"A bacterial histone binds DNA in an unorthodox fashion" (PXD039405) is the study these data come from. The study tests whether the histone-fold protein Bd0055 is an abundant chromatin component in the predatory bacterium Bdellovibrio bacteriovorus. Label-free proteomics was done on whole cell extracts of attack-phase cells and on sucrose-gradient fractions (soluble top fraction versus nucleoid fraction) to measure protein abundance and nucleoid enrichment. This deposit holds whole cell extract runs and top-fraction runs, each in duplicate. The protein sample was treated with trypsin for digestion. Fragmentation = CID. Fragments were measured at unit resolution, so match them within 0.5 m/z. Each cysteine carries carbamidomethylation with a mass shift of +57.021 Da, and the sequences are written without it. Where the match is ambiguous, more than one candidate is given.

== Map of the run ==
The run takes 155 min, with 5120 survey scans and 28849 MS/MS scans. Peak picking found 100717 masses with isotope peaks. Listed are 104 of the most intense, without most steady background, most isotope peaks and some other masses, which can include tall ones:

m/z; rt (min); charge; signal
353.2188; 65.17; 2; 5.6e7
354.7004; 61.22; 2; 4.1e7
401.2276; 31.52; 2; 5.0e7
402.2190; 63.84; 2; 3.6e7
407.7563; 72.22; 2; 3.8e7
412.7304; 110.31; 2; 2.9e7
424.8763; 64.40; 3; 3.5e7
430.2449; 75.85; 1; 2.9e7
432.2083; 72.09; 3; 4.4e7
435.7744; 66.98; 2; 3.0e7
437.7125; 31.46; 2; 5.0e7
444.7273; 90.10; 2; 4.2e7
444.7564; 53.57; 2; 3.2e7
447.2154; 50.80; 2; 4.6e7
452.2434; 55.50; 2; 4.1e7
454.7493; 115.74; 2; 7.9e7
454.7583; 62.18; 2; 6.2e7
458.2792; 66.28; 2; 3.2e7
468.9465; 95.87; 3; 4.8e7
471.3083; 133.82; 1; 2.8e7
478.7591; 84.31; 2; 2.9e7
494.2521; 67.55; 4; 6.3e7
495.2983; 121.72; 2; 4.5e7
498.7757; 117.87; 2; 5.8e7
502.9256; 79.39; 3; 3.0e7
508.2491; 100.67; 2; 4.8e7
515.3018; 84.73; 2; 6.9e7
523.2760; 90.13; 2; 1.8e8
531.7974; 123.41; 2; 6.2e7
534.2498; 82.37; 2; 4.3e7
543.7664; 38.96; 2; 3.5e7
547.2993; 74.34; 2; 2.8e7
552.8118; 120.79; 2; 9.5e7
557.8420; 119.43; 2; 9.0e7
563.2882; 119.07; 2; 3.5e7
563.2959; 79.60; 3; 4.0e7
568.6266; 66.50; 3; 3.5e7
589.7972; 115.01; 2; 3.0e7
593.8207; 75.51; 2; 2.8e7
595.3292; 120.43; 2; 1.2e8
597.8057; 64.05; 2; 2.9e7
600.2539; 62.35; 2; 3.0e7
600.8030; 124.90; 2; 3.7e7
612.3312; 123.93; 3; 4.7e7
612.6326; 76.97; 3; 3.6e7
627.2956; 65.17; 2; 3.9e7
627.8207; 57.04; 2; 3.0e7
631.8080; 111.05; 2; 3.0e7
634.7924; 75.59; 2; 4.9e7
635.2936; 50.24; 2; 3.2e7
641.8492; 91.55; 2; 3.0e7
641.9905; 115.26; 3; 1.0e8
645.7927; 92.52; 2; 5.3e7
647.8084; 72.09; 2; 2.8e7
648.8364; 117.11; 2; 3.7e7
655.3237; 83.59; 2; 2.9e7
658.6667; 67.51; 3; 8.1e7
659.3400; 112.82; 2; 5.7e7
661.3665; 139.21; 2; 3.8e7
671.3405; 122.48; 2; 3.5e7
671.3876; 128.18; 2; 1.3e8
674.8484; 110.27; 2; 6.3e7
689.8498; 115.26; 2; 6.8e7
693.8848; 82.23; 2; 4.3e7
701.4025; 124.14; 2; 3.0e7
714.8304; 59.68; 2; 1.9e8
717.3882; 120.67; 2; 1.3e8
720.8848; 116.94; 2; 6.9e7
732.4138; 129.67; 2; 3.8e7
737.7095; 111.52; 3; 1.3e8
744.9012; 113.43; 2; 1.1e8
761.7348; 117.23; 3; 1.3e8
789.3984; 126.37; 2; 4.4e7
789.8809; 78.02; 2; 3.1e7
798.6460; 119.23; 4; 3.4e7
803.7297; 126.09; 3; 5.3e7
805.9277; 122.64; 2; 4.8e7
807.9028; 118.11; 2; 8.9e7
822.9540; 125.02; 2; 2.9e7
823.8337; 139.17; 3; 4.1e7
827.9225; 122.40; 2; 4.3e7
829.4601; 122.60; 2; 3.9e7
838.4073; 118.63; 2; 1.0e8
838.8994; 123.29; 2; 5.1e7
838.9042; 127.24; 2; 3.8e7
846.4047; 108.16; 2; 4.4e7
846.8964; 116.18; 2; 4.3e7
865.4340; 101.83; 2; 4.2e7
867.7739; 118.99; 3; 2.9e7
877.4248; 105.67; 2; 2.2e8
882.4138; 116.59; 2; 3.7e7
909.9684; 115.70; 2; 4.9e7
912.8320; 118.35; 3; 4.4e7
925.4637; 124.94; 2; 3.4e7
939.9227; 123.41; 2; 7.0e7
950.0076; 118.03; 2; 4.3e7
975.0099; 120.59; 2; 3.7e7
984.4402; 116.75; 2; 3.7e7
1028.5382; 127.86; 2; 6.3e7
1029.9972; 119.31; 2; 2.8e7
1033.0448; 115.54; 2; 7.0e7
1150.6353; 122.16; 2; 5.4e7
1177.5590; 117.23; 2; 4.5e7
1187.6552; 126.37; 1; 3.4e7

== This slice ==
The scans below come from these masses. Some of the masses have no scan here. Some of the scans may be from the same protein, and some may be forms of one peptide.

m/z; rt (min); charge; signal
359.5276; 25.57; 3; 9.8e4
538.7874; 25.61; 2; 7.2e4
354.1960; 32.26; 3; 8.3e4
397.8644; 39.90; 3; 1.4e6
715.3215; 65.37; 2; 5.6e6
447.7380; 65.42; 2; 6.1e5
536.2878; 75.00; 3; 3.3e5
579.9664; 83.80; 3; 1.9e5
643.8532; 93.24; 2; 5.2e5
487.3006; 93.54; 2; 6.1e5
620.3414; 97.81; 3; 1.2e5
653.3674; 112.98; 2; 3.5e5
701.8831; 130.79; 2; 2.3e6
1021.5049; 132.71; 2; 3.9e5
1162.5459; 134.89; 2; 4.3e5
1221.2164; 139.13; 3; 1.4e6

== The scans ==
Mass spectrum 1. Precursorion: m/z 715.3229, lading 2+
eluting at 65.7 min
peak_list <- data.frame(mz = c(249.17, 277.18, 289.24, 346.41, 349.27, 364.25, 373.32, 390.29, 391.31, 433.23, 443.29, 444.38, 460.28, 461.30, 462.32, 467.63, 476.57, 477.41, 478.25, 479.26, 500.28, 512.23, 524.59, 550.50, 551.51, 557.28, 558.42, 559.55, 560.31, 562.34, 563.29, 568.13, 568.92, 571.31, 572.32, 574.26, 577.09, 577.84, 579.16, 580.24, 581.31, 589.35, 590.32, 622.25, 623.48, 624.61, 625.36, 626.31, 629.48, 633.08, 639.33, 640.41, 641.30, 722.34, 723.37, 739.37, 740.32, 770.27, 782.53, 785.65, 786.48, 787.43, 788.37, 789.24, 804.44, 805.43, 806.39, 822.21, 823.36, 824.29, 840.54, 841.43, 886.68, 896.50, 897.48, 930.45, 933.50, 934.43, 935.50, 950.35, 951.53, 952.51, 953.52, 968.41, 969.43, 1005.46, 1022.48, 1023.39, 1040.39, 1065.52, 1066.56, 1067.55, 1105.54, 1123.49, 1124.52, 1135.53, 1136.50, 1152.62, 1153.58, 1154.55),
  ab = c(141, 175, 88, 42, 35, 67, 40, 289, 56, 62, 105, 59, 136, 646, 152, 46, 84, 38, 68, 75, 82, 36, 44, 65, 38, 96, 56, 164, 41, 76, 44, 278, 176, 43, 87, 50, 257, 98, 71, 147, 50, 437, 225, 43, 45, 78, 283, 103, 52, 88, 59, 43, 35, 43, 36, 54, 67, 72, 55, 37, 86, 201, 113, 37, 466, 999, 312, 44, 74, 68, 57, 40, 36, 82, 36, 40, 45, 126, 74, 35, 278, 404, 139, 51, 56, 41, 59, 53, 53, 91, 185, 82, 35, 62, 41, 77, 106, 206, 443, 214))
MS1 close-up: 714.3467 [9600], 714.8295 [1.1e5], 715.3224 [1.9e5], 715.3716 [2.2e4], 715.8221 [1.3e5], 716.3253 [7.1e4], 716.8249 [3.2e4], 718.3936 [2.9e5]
Labelled peaks: none made
Best match: not identified

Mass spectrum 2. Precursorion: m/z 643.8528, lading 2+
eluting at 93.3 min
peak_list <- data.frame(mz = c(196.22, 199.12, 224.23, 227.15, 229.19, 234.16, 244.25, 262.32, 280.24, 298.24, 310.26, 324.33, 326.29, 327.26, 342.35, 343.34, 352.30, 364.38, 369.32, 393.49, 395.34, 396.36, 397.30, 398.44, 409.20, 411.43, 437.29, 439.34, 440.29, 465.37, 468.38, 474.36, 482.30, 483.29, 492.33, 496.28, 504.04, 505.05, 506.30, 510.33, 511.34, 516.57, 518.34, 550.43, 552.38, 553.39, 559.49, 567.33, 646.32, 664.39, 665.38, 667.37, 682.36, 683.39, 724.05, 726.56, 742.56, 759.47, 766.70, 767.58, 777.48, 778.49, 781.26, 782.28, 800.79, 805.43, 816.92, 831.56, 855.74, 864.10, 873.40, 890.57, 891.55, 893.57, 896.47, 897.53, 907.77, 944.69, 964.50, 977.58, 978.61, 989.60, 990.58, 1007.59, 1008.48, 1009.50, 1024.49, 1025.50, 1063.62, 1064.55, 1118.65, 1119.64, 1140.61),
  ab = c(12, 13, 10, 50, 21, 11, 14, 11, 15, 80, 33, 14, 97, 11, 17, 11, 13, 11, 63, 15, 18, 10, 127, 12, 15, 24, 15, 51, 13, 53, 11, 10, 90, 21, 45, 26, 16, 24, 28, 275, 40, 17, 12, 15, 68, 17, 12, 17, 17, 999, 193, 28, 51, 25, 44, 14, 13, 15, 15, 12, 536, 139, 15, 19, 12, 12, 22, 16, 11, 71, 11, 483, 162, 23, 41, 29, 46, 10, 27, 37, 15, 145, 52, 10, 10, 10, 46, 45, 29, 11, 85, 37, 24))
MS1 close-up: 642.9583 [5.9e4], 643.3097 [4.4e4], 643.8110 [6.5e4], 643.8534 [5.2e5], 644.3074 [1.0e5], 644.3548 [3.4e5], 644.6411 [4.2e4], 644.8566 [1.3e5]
Labelled peaks:
m/z 310.26: y2
m/z 439.34: y3
m/z 496.28: y4
m/z 664.39: y6
m/z 777.48: y7
m/z 890.57: y8
m/z 989.60: y9
m/z 1118.65: y10
m/z 298.24: b3
m/z 397.30: b4
m/z 510.33: b5
m/z 977.58: b10
m/z 1140.61: b11
m/z 492.33: b5-H2O
m/z 369.32: a4
m/z 482.30: a5
m/z 398.44: b4 isotope
m/z 440.29: y3 isotope
m/z 511.34: b5 isotope
m/z 665.38: y6 isotope
m/z 778.49: y7 isotope
m/z 891.55: y8 isotope
m/z 978.61: b10 isotope
m/z 990.58: y9 isotope
m/z 1119.64: y10 isotope
Best match: APEVLIPAGEYK (0.99)
From: Sulfatase-modifying factor enzyme-like domain-containing protein (Bd2607, Q6MK09)

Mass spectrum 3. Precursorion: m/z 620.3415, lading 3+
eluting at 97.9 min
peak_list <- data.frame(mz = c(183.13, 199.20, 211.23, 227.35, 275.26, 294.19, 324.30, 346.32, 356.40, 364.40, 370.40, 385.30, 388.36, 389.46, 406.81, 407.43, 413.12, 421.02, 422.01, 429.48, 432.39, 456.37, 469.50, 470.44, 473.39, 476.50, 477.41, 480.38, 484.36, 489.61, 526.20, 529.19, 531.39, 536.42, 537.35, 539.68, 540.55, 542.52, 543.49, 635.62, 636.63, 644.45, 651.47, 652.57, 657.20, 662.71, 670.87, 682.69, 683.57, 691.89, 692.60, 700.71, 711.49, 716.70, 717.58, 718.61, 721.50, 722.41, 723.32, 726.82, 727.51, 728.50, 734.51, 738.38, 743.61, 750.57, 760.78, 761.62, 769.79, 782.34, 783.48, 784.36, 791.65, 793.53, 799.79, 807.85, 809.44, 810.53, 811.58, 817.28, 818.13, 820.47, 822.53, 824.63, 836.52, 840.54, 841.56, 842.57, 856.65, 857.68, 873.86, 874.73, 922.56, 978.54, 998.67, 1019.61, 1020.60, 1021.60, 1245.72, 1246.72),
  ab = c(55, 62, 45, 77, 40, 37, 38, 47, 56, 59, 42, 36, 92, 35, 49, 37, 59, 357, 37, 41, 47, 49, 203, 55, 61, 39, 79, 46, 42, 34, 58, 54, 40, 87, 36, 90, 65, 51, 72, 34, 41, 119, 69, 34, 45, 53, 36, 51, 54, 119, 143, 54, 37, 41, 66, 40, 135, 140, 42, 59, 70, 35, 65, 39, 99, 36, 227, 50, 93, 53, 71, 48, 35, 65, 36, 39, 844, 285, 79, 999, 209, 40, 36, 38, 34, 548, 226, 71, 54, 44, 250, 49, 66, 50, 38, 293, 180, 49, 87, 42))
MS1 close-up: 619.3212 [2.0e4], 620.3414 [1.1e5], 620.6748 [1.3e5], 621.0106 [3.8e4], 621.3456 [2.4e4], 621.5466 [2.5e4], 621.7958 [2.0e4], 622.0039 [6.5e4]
Labelled peaks:
m/z 294.19: y2
m/z 536.42: y4
m/z 651.47: y5
m/z 722.41: y6
m/z 809.44: y7
m/z 922.56: y8
m/z 1019.61: y9
m/z 1245.72: y11
m/z 691.89: y12++
m/z 760.78: y13++
m/z 817.28: y14++
m/z 873.86: y15++
m/z 477.41: b4
m/z 711.49: b6
m/z 840.54: b7
m/z 421.02: b7++
m/z 469.50: b8++
m/z 783.48: b14++
m/z 822.53: b7-H2O
m/z 199.20: a2
m/z 537.35: y4 isotope
m/z 652.57: y5 isotope
m/z 723.32: y6 isotope
m/z 810.53: y7 isotope
m/z 841.56: b7 isotope
m/z 1020.60: y9 isotope
m/z 1246.72: y11 isotope
Best match: ILLHHPEPISADEIFK (0.99)
From: Ferric uptake regulator-like protein (Bd1656, Q6MMH5)

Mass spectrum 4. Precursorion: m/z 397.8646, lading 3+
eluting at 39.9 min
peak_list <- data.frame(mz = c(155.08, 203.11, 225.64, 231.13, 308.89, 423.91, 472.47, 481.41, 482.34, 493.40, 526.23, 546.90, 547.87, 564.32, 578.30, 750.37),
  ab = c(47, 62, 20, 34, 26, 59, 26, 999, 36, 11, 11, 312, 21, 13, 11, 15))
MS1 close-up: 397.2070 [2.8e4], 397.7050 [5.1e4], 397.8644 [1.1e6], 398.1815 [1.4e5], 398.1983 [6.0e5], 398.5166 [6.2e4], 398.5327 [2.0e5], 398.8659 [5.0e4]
Labelled peaks:
m/z 481.41: y8++
m/z 546.90: y9++
m/z 231.13: b2
m/z 423.91: y7-H2O++
m/z 472.47: y8-H2O++
m/z 203.11: a2
Best match: VMPPM[+15.9949]SRTEK (0.60)
From: Acyl-coenzyme A dehydrogenase (fadE, Q8X7R2, Escherichia coli), if the peptide is right

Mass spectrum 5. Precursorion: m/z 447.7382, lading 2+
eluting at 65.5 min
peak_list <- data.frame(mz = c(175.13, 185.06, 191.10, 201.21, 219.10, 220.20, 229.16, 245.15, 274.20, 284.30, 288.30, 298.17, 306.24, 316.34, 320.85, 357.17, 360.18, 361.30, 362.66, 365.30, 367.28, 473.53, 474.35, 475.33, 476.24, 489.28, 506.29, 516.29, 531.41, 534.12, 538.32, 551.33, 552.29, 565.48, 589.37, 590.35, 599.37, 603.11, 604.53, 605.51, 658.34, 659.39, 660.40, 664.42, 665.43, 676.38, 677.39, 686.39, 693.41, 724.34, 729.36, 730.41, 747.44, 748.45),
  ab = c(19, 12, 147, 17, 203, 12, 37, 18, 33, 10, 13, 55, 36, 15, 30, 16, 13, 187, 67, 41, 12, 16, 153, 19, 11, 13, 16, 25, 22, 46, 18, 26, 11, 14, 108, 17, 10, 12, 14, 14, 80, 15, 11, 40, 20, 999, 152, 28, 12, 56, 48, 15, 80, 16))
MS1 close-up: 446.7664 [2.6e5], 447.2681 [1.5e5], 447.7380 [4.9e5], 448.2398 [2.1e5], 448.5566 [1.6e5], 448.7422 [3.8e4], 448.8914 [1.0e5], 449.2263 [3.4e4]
Labelled peaks:
m/z 274.20: y2
m/z 361.30: y3
m/z 474.35: y4
m/z 589.37: y5
m/z 676.38: y6
m/z 747.44: y7
m/z 219.10: b2
m/z 306.24: b3
m/z 658.34: y6-H2O
m/z 729.36: y7-H2O
m/z 365.30: y7-H2O++
m/z 516.29: b5-H2O
m/z 191.10: a2
m/z 475.33: y4 isotope
m/z 590.35: y5 isotope
m/z 677.39: y6 isotope
m/z 748.45: y7 isotope
Best match: FASDLSVR (0.99)
From: Universal stress protein (Bd3193, Q6MIG5)

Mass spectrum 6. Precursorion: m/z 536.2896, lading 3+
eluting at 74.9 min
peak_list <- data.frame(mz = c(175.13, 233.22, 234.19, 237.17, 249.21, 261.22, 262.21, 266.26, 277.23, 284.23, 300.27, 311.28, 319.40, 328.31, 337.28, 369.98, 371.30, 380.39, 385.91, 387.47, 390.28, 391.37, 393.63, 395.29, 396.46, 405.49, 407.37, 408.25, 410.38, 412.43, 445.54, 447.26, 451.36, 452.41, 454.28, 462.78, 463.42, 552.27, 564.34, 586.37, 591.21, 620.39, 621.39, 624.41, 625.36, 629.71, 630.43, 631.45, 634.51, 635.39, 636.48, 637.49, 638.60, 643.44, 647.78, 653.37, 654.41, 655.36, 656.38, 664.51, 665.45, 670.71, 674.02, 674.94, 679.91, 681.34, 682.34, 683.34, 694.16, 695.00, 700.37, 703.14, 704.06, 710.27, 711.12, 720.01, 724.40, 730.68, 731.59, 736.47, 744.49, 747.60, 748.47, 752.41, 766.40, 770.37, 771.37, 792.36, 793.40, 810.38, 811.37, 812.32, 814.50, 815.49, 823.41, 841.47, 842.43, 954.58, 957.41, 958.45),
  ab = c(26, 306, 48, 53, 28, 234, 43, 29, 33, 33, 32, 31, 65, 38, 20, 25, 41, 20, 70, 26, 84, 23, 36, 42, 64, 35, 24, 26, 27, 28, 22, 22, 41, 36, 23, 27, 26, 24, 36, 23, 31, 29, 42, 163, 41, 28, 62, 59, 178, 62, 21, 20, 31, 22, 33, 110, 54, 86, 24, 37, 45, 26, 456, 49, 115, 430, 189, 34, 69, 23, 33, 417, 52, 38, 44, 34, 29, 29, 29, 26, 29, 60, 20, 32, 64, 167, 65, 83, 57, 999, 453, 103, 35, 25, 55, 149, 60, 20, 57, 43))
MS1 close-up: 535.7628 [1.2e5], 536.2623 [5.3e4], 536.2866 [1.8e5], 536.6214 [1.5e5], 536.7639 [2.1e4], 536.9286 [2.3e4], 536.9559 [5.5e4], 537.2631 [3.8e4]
Labelled peaks:
m/z 284.23: y2
m/z 655.36: y5
m/z 770.37: y6
m/z 841.47: y7
m/z 954.58: y8
m/z 634.51: y11++
m/z 703.14: y12++
m/z 653.37: b6
m/z 766.40: b7
m/z 175.13: a2
m/z 654.41: b6 isotope
m/z 656.38: y5 isotope
m/z 771.37: y6 isotope
m/z 842.43: y7 isotope
Best match: TTHSLLIADELEHK (0.99)
From: Universal stress protein (Bd3193, Q6MIG5)

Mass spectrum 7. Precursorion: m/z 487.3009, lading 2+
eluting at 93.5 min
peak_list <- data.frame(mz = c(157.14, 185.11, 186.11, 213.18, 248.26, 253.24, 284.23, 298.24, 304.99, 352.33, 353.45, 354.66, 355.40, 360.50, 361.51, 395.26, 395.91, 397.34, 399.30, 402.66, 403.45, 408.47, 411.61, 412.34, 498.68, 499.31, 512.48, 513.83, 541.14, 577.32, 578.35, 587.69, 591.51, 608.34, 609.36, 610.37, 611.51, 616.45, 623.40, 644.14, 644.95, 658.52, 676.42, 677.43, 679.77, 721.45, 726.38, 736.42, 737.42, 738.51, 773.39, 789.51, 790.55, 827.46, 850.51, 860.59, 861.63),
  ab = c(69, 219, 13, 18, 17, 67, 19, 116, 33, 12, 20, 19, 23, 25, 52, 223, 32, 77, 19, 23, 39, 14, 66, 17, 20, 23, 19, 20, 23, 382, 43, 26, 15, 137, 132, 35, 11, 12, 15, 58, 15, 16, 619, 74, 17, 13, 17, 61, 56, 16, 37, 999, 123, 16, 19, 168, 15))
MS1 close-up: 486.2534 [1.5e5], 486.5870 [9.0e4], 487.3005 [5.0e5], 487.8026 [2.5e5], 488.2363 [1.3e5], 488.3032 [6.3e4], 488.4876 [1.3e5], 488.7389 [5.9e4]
Labelled peaks:
m/z 577.32: y5
m/z 676.42: y6
m/z 789.51: y7
m/z 395.26: y7++
m/z 860.59: y8
m/z 185.11: b2
m/z 298.24: b3
m/z 397.34: b4
m/z 157.14: a2
m/z 578.35: y5 isotope
m/z 677.43: y6 isotope
m/z 790.55: y7 isotope
m/z 861.63: y8 isotope
Best match: IAIVTDLTK (0.99)
From: Universal stress protein (Bd3193, Q6MIG5)

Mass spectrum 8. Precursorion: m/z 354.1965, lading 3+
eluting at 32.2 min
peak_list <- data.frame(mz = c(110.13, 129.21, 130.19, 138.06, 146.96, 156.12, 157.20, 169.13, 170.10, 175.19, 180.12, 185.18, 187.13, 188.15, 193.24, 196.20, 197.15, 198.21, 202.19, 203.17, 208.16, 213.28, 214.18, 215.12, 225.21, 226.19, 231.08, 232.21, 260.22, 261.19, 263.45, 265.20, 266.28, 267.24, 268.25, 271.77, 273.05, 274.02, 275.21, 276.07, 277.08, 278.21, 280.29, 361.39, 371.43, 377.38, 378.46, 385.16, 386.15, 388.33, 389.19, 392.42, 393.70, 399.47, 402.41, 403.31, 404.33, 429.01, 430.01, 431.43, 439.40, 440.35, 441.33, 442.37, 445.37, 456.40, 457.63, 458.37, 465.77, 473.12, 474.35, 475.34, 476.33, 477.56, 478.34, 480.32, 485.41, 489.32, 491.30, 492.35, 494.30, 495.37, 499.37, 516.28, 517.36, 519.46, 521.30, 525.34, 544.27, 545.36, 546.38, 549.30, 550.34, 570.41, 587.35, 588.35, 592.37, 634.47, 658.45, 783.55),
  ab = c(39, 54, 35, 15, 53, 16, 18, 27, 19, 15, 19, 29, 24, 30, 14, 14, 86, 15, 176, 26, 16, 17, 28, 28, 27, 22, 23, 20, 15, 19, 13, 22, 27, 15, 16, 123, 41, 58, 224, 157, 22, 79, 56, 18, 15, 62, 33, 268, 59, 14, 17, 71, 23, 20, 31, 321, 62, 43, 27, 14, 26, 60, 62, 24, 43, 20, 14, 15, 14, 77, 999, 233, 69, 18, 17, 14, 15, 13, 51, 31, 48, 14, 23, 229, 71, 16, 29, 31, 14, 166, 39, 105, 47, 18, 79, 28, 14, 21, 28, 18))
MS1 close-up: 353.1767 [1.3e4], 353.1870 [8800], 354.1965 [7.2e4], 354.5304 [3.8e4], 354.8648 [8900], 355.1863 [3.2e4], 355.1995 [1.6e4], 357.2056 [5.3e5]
Labelled peaks:
m/z 278.21: y2
m/z 377.38: y3
m/z 474.35: y4
m/z 545.36: y5
m/z 658.45: y6
m/z 275.21: b2
m/z 403.31: b3
m/z 202.19: b3++
m/z 516.28: b4
m/z 587.35: b5
m/z 404.33: b3 isotope
m/z 475.34: y4 isotope
m/z 517.36: b4 isotope
m/z 546.38: y5 isotope
m/z 588.35: b5 isotope
Best match: HHQLAPVMK (0.99)
From: Universal stress protein (Bd3193, Q6MIG5)

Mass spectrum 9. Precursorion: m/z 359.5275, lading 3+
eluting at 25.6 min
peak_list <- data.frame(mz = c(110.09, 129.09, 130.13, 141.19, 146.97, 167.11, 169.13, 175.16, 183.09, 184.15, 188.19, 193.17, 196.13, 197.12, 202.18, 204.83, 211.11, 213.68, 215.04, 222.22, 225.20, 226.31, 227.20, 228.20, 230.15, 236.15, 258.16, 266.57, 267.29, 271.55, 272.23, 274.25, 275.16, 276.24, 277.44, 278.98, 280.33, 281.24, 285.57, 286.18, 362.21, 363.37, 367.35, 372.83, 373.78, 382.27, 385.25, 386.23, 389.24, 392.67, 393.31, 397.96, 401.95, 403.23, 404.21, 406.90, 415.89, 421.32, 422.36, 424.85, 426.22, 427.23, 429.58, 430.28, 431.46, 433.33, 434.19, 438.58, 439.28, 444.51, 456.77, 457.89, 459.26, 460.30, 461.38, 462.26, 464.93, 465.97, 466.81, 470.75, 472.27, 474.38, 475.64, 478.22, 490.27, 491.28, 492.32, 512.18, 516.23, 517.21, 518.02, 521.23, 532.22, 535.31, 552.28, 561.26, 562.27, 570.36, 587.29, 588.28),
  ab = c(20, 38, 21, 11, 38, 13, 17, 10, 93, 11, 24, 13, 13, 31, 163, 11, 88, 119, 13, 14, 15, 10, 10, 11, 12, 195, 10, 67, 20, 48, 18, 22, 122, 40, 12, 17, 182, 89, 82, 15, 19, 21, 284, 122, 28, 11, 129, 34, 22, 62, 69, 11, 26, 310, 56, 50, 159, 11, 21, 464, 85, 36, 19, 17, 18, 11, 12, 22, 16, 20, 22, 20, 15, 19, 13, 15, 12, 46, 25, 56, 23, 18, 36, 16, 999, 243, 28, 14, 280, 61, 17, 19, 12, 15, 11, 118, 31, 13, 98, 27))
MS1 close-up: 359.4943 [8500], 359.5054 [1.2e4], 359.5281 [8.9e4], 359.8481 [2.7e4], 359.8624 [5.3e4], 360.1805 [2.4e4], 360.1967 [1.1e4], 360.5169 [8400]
Against scan 8, the neutral mass is about 15.99 Da heavier. The peaks in common include that scan's b2, b3, b3++, b4 and b5. Shifted by that mass: scan 8's y4 to 490.27, y5 to 561.26.
Labelled peaks:
m/z 490.27: y4
m/z 561.26: y5
m/z 275.16: b2
m/z 403.23: b3
m/z 202.18: b3++
m/z 516.23: b4
m/z 587.29: b5
m/z 385.25: b3-H2O
m/z 404.21: b3 isotope
m/z 491.28: y4 isotope
m/z 517.21: b4 isotope
m/z 562.27: y5 isotope
m/z 588.28: b5 isotope
Best match: HHQLAPVM[+15.9949]K (0.99)
From: Universal stress protein (Bd3193, Q6MIG5)

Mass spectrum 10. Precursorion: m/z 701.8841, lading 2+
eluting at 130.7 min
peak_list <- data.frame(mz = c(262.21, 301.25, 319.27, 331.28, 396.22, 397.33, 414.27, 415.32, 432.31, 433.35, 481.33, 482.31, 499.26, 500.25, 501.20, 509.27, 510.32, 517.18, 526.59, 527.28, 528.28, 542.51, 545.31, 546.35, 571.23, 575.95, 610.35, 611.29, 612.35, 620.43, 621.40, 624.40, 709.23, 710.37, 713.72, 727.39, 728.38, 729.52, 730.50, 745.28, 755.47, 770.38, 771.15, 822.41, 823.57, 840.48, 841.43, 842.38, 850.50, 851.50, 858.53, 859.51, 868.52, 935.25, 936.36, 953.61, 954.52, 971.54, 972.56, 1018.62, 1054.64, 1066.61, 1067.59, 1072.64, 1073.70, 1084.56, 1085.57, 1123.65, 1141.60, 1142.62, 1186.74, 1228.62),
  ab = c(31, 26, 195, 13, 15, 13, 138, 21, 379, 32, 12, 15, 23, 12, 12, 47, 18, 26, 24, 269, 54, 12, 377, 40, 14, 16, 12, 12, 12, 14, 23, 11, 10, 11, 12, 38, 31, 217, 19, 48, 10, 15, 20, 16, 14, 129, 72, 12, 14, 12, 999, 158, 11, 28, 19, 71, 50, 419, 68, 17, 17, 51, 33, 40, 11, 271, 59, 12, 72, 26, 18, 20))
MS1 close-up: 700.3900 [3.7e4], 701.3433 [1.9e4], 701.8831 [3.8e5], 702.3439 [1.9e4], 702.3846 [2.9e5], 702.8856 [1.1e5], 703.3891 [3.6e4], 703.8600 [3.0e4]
Labelled peaks:
m/z 262.21: y2
m/z 319.27: y3
m/z 432.31: y4
m/z 729.52: y7
m/z 858.53: y8
m/z 1072.64: y10
m/z 745.28: b7
m/z 1084.56: b10
m/z 1141.60: b11
m/z 1228.62: b12
m/z 301.25: y3-H2O
m/z 527.28: b5-H2O
m/z 727.39: b7-H2O
m/z 1066.61: b10-H2O
m/z 414.27: y4-H2O or b4-H2O
m/z 545.31: b5 or y5
m/z 840.48: b8-H2O or y8-H2O
m/z 971.54: y9 or b9
m/z 433.35: y4 isotope
m/z 730.50: y7 isotope
m/z 859.51: y8 isotope
m/z 1073.70: y10 isotope
m/z 1085.57: b10 isotope
m/z 1142.62: b11 isotope
Best match: DTNTIEALILGSR (0.99)
From: Universal stress protein (Bd3193, Q6MIG5)

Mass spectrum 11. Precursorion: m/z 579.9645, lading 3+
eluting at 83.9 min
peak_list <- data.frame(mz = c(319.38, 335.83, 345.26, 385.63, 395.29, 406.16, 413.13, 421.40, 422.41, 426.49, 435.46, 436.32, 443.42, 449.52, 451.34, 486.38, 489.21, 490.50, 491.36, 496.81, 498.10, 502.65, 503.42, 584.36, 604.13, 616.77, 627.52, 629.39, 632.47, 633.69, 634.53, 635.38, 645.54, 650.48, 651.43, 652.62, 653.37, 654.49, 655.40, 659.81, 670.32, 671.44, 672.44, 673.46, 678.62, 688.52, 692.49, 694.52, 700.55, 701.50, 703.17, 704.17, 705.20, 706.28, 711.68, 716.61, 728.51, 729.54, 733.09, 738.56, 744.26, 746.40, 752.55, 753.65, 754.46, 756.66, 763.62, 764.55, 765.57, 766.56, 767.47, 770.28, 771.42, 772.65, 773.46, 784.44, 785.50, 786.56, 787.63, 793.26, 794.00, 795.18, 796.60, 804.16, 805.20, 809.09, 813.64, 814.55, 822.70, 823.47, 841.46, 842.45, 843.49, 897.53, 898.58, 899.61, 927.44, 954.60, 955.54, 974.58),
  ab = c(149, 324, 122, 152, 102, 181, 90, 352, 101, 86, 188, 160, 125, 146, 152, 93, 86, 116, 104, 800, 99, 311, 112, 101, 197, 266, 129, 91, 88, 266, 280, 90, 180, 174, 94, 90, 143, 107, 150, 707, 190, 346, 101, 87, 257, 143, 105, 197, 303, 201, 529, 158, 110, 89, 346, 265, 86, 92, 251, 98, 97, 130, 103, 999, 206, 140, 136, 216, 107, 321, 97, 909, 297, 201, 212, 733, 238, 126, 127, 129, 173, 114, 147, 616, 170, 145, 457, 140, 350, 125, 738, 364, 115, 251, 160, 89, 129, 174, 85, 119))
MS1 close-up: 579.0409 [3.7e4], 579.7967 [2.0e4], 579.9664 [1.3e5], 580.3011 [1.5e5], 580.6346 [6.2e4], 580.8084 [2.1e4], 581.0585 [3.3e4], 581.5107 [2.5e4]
Relative to scan 6, the neutral mass is about 131.02 Da heavier. Shared peaks include that scan's y5, y6, y7, y8, y11++ and y12++. Moved by the same mass: scan 6's b6 to 784.44 (b7 here), b7 to 897.53 (b8 here).
Labelled peaks:
m/z 413.13: y3
m/z 655.40: y5
m/z 770.28: y6
m/z 841.46: y7
m/z 421.40: y7++
m/z 954.60: y8
m/z 634.53: y11++
m/z 703.17: y12++
m/z 753.65: y13++
m/z 502.65: y13+++
m/z 804.16: y14++
m/z 671.44: b6
m/z 784.44: b7
m/z 897.53: b8
m/z 449.52: b8++
m/z 796.60: b14++
m/z 672.44: b6 isotope
m/z 771.42: y6 isotope
m/z 785.50: b7 isotope
m/z 842.45: y7 isotope
m/z 898.58: b8 isotope
m/z 955.54: y8 isotope
Best match: MTTHSLLIADELEHK (0.99)
From: Universal stress protein (Bd3193, Q6MIG5)

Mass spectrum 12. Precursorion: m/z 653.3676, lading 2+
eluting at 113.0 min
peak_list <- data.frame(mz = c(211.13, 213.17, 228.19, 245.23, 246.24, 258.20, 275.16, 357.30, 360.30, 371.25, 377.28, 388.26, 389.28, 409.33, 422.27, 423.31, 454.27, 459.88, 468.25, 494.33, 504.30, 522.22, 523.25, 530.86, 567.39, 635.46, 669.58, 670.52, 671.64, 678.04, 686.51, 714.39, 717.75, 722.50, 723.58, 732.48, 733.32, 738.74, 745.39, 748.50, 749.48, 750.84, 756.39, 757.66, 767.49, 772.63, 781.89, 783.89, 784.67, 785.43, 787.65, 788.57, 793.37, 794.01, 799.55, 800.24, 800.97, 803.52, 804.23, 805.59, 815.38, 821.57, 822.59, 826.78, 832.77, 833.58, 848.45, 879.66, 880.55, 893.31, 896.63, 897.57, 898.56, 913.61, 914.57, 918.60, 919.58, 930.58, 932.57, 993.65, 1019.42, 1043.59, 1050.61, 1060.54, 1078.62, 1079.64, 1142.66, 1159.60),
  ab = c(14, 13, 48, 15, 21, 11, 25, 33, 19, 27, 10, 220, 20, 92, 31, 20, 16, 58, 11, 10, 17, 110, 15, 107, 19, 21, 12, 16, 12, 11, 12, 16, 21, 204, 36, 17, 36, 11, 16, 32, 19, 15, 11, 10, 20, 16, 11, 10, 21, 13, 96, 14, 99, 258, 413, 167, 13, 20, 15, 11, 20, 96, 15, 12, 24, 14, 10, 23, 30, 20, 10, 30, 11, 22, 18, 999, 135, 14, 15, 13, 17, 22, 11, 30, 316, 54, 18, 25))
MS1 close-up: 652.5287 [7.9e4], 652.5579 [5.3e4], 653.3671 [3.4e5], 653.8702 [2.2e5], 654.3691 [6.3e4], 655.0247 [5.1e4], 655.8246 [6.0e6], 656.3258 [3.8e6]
Labelled peaks:
m/z 246.24: y2
m/z 409.33: y3
m/z 522.22: y4
m/z 635.46: y5
m/z 722.50: y6
m/z 821.57: y7
m/z 918.60: y8
m/z 459.88: y8++
m/z 1078.62: y9
m/z 388.26: b3
m/z 897.57: b8
m/z 1159.60: b10
m/z 530.86: y9-H2O++
m/z 371.25: b3-NH3
m/z 879.66: b8-H2O
m/z 880.55: b8-NH3
m/z 1043.59: b9-NH3
m/z 389.28: b3 isotope
m/z 523.25: y4 isotope
m/z 723.58: y6 isotope
m/z 822.59: y7 isotope
m/z 898.56: b8 isotope
m/z 919.58: y8 isotope
m/z 1079.64: y9 isotope
Best match: LNCPVSLLYVK (0.99)
From: Universal stress protein (Bd3193, Q6MIG5)

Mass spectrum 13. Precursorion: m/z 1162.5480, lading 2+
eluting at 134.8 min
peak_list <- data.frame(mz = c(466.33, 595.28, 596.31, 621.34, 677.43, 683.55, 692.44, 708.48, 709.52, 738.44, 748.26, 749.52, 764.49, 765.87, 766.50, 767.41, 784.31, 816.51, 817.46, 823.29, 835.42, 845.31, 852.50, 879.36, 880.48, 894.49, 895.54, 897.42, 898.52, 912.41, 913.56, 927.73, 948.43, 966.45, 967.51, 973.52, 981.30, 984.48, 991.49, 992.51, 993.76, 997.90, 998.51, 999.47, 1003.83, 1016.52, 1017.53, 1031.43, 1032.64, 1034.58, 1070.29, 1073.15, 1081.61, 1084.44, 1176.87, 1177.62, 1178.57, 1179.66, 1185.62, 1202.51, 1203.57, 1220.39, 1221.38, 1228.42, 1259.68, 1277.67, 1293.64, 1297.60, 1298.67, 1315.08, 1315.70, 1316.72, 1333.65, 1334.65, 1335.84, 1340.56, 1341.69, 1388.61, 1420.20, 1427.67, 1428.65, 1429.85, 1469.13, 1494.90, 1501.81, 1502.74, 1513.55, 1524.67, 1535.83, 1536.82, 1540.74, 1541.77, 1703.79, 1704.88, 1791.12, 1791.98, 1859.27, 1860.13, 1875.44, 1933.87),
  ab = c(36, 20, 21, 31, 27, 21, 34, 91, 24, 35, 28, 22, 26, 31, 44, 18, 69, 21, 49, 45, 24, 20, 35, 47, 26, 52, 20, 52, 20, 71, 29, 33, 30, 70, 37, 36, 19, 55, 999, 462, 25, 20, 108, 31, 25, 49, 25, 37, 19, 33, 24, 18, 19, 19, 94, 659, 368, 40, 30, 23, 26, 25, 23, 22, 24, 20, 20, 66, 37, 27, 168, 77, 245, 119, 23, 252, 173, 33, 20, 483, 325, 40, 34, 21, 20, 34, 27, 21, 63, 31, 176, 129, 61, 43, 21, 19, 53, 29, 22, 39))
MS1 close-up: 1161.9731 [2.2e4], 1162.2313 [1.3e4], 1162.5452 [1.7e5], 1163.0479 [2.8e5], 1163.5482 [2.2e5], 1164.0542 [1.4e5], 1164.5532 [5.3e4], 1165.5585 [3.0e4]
Labelled peaks:
m/z 466.33: y4
m/z 595.28: y5
m/z 708.48: y6
m/z 823.29: y7
m/z 894.49: y8
m/z 991.49: y9
m/z 1177.62: y10
m/z 1340.56: y11
m/z 1427.67: y12
m/z 1540.74: y13
m/z 1703.79: y14
m/z 852.50: y14++
m/z 621.34: b6
m/z 784.31: b7
m/z 897.42: b8
m/z 984.48: b9
m/z 1333.65: b11
m/z 1501.81: b13
m/z 973.52: y9-H2O
m/z 766.50: b7-H2O
m/z 879.36: b8-H2O
m/z 966.45: b9-H2O
m/z 1315.70: b11-H2O
m/z 709.52: y6 isotope
m/z 767.41: b7-H2O isotope
m/z 880.48: b8-H2O isotope
m/z 895.54: y8 isotope
m/z 898.52: b8 isotope
m/z 967.51: b9-H2O isotope
m/z 992.51: y9 isotope
m/z 1178.57: y10 isotope
m/z 1316.72: b11-H2O isotope
m/z 1334.65: b11 isotope
m/z 1341.69: y11 isotope
m/z 1428.65: y12 isotope
m/z 1541.77: y13 isotope
m/z 1704.88: y14 isotope
Best match: IFADSSYLSYWPADLEFGDK (0.99)
From: Sulfatase-modifying factor enzyme-like domain-containing protein (Bd2607, Q6MK09)

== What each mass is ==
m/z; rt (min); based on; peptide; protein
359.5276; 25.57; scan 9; HHQLAPVM[+15.9949]K; Universal stress protein (Q6MIG5)
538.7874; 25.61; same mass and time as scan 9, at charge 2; HHQLAPVM[+15.9949]K; Universal stress protein (Q6MIG5)
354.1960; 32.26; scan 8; HHQLAPVMK; Universal stress protein (Q6MIG5)
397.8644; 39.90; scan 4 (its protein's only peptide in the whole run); VMPPM[+15.9949]SRTEK (uncertain); fadE, if the peptide is right (rests on one peptide)
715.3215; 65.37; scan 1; unknown; -
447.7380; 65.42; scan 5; FASDLSVR; Universal stress protein (Q6MIG5)
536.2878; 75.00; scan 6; TTHSLLIADELEHK; Universal stress protein (Q6MIG5)
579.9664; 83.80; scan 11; MTTHSLLIADELEHK; Universal stress protein (Q6MIG5)
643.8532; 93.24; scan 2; APEVLIPAGEYK; Sulfatase-modifying factor enzyme-like domain-containing protein (Q6MK09)
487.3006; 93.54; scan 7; IAIVTDLTK; Universal stress protein (Q6MIG5)
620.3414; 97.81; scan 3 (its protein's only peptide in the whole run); ILLHHPEPISADEIFK; Ferric uptake regulator-like protein (Q6MMH5) (rests on one peptide)
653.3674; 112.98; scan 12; LNCPVSLLYVK; Universal stress protein (Q6MIG5)
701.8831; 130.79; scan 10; DTNTIEALILGSR; Universal stress protein (Q6MIG5)
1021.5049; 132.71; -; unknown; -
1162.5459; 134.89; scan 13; IFADSSYLSYWPADLEFGDK; Sulfatase-modifying factor enzyme-like domain-containing protein (Q6MK09)
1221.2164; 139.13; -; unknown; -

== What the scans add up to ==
- Scans 2 and 13: 2 peptides of Sulfatase-modifying factor enzyme-like domain-containing protein (Bd2607, Q6MK09). These scans cover residues 22-33 and 78-97 of its 247 residues.
- Scans 5, 6, 7, 8, 9, 10, 11 and 12: 7 peptides of Universal stress protein (Bd3193, Q6MIG5). These scans cover residues 1-15, 29-47, 71-79, 104-116 and 163-171 of its 308 residues.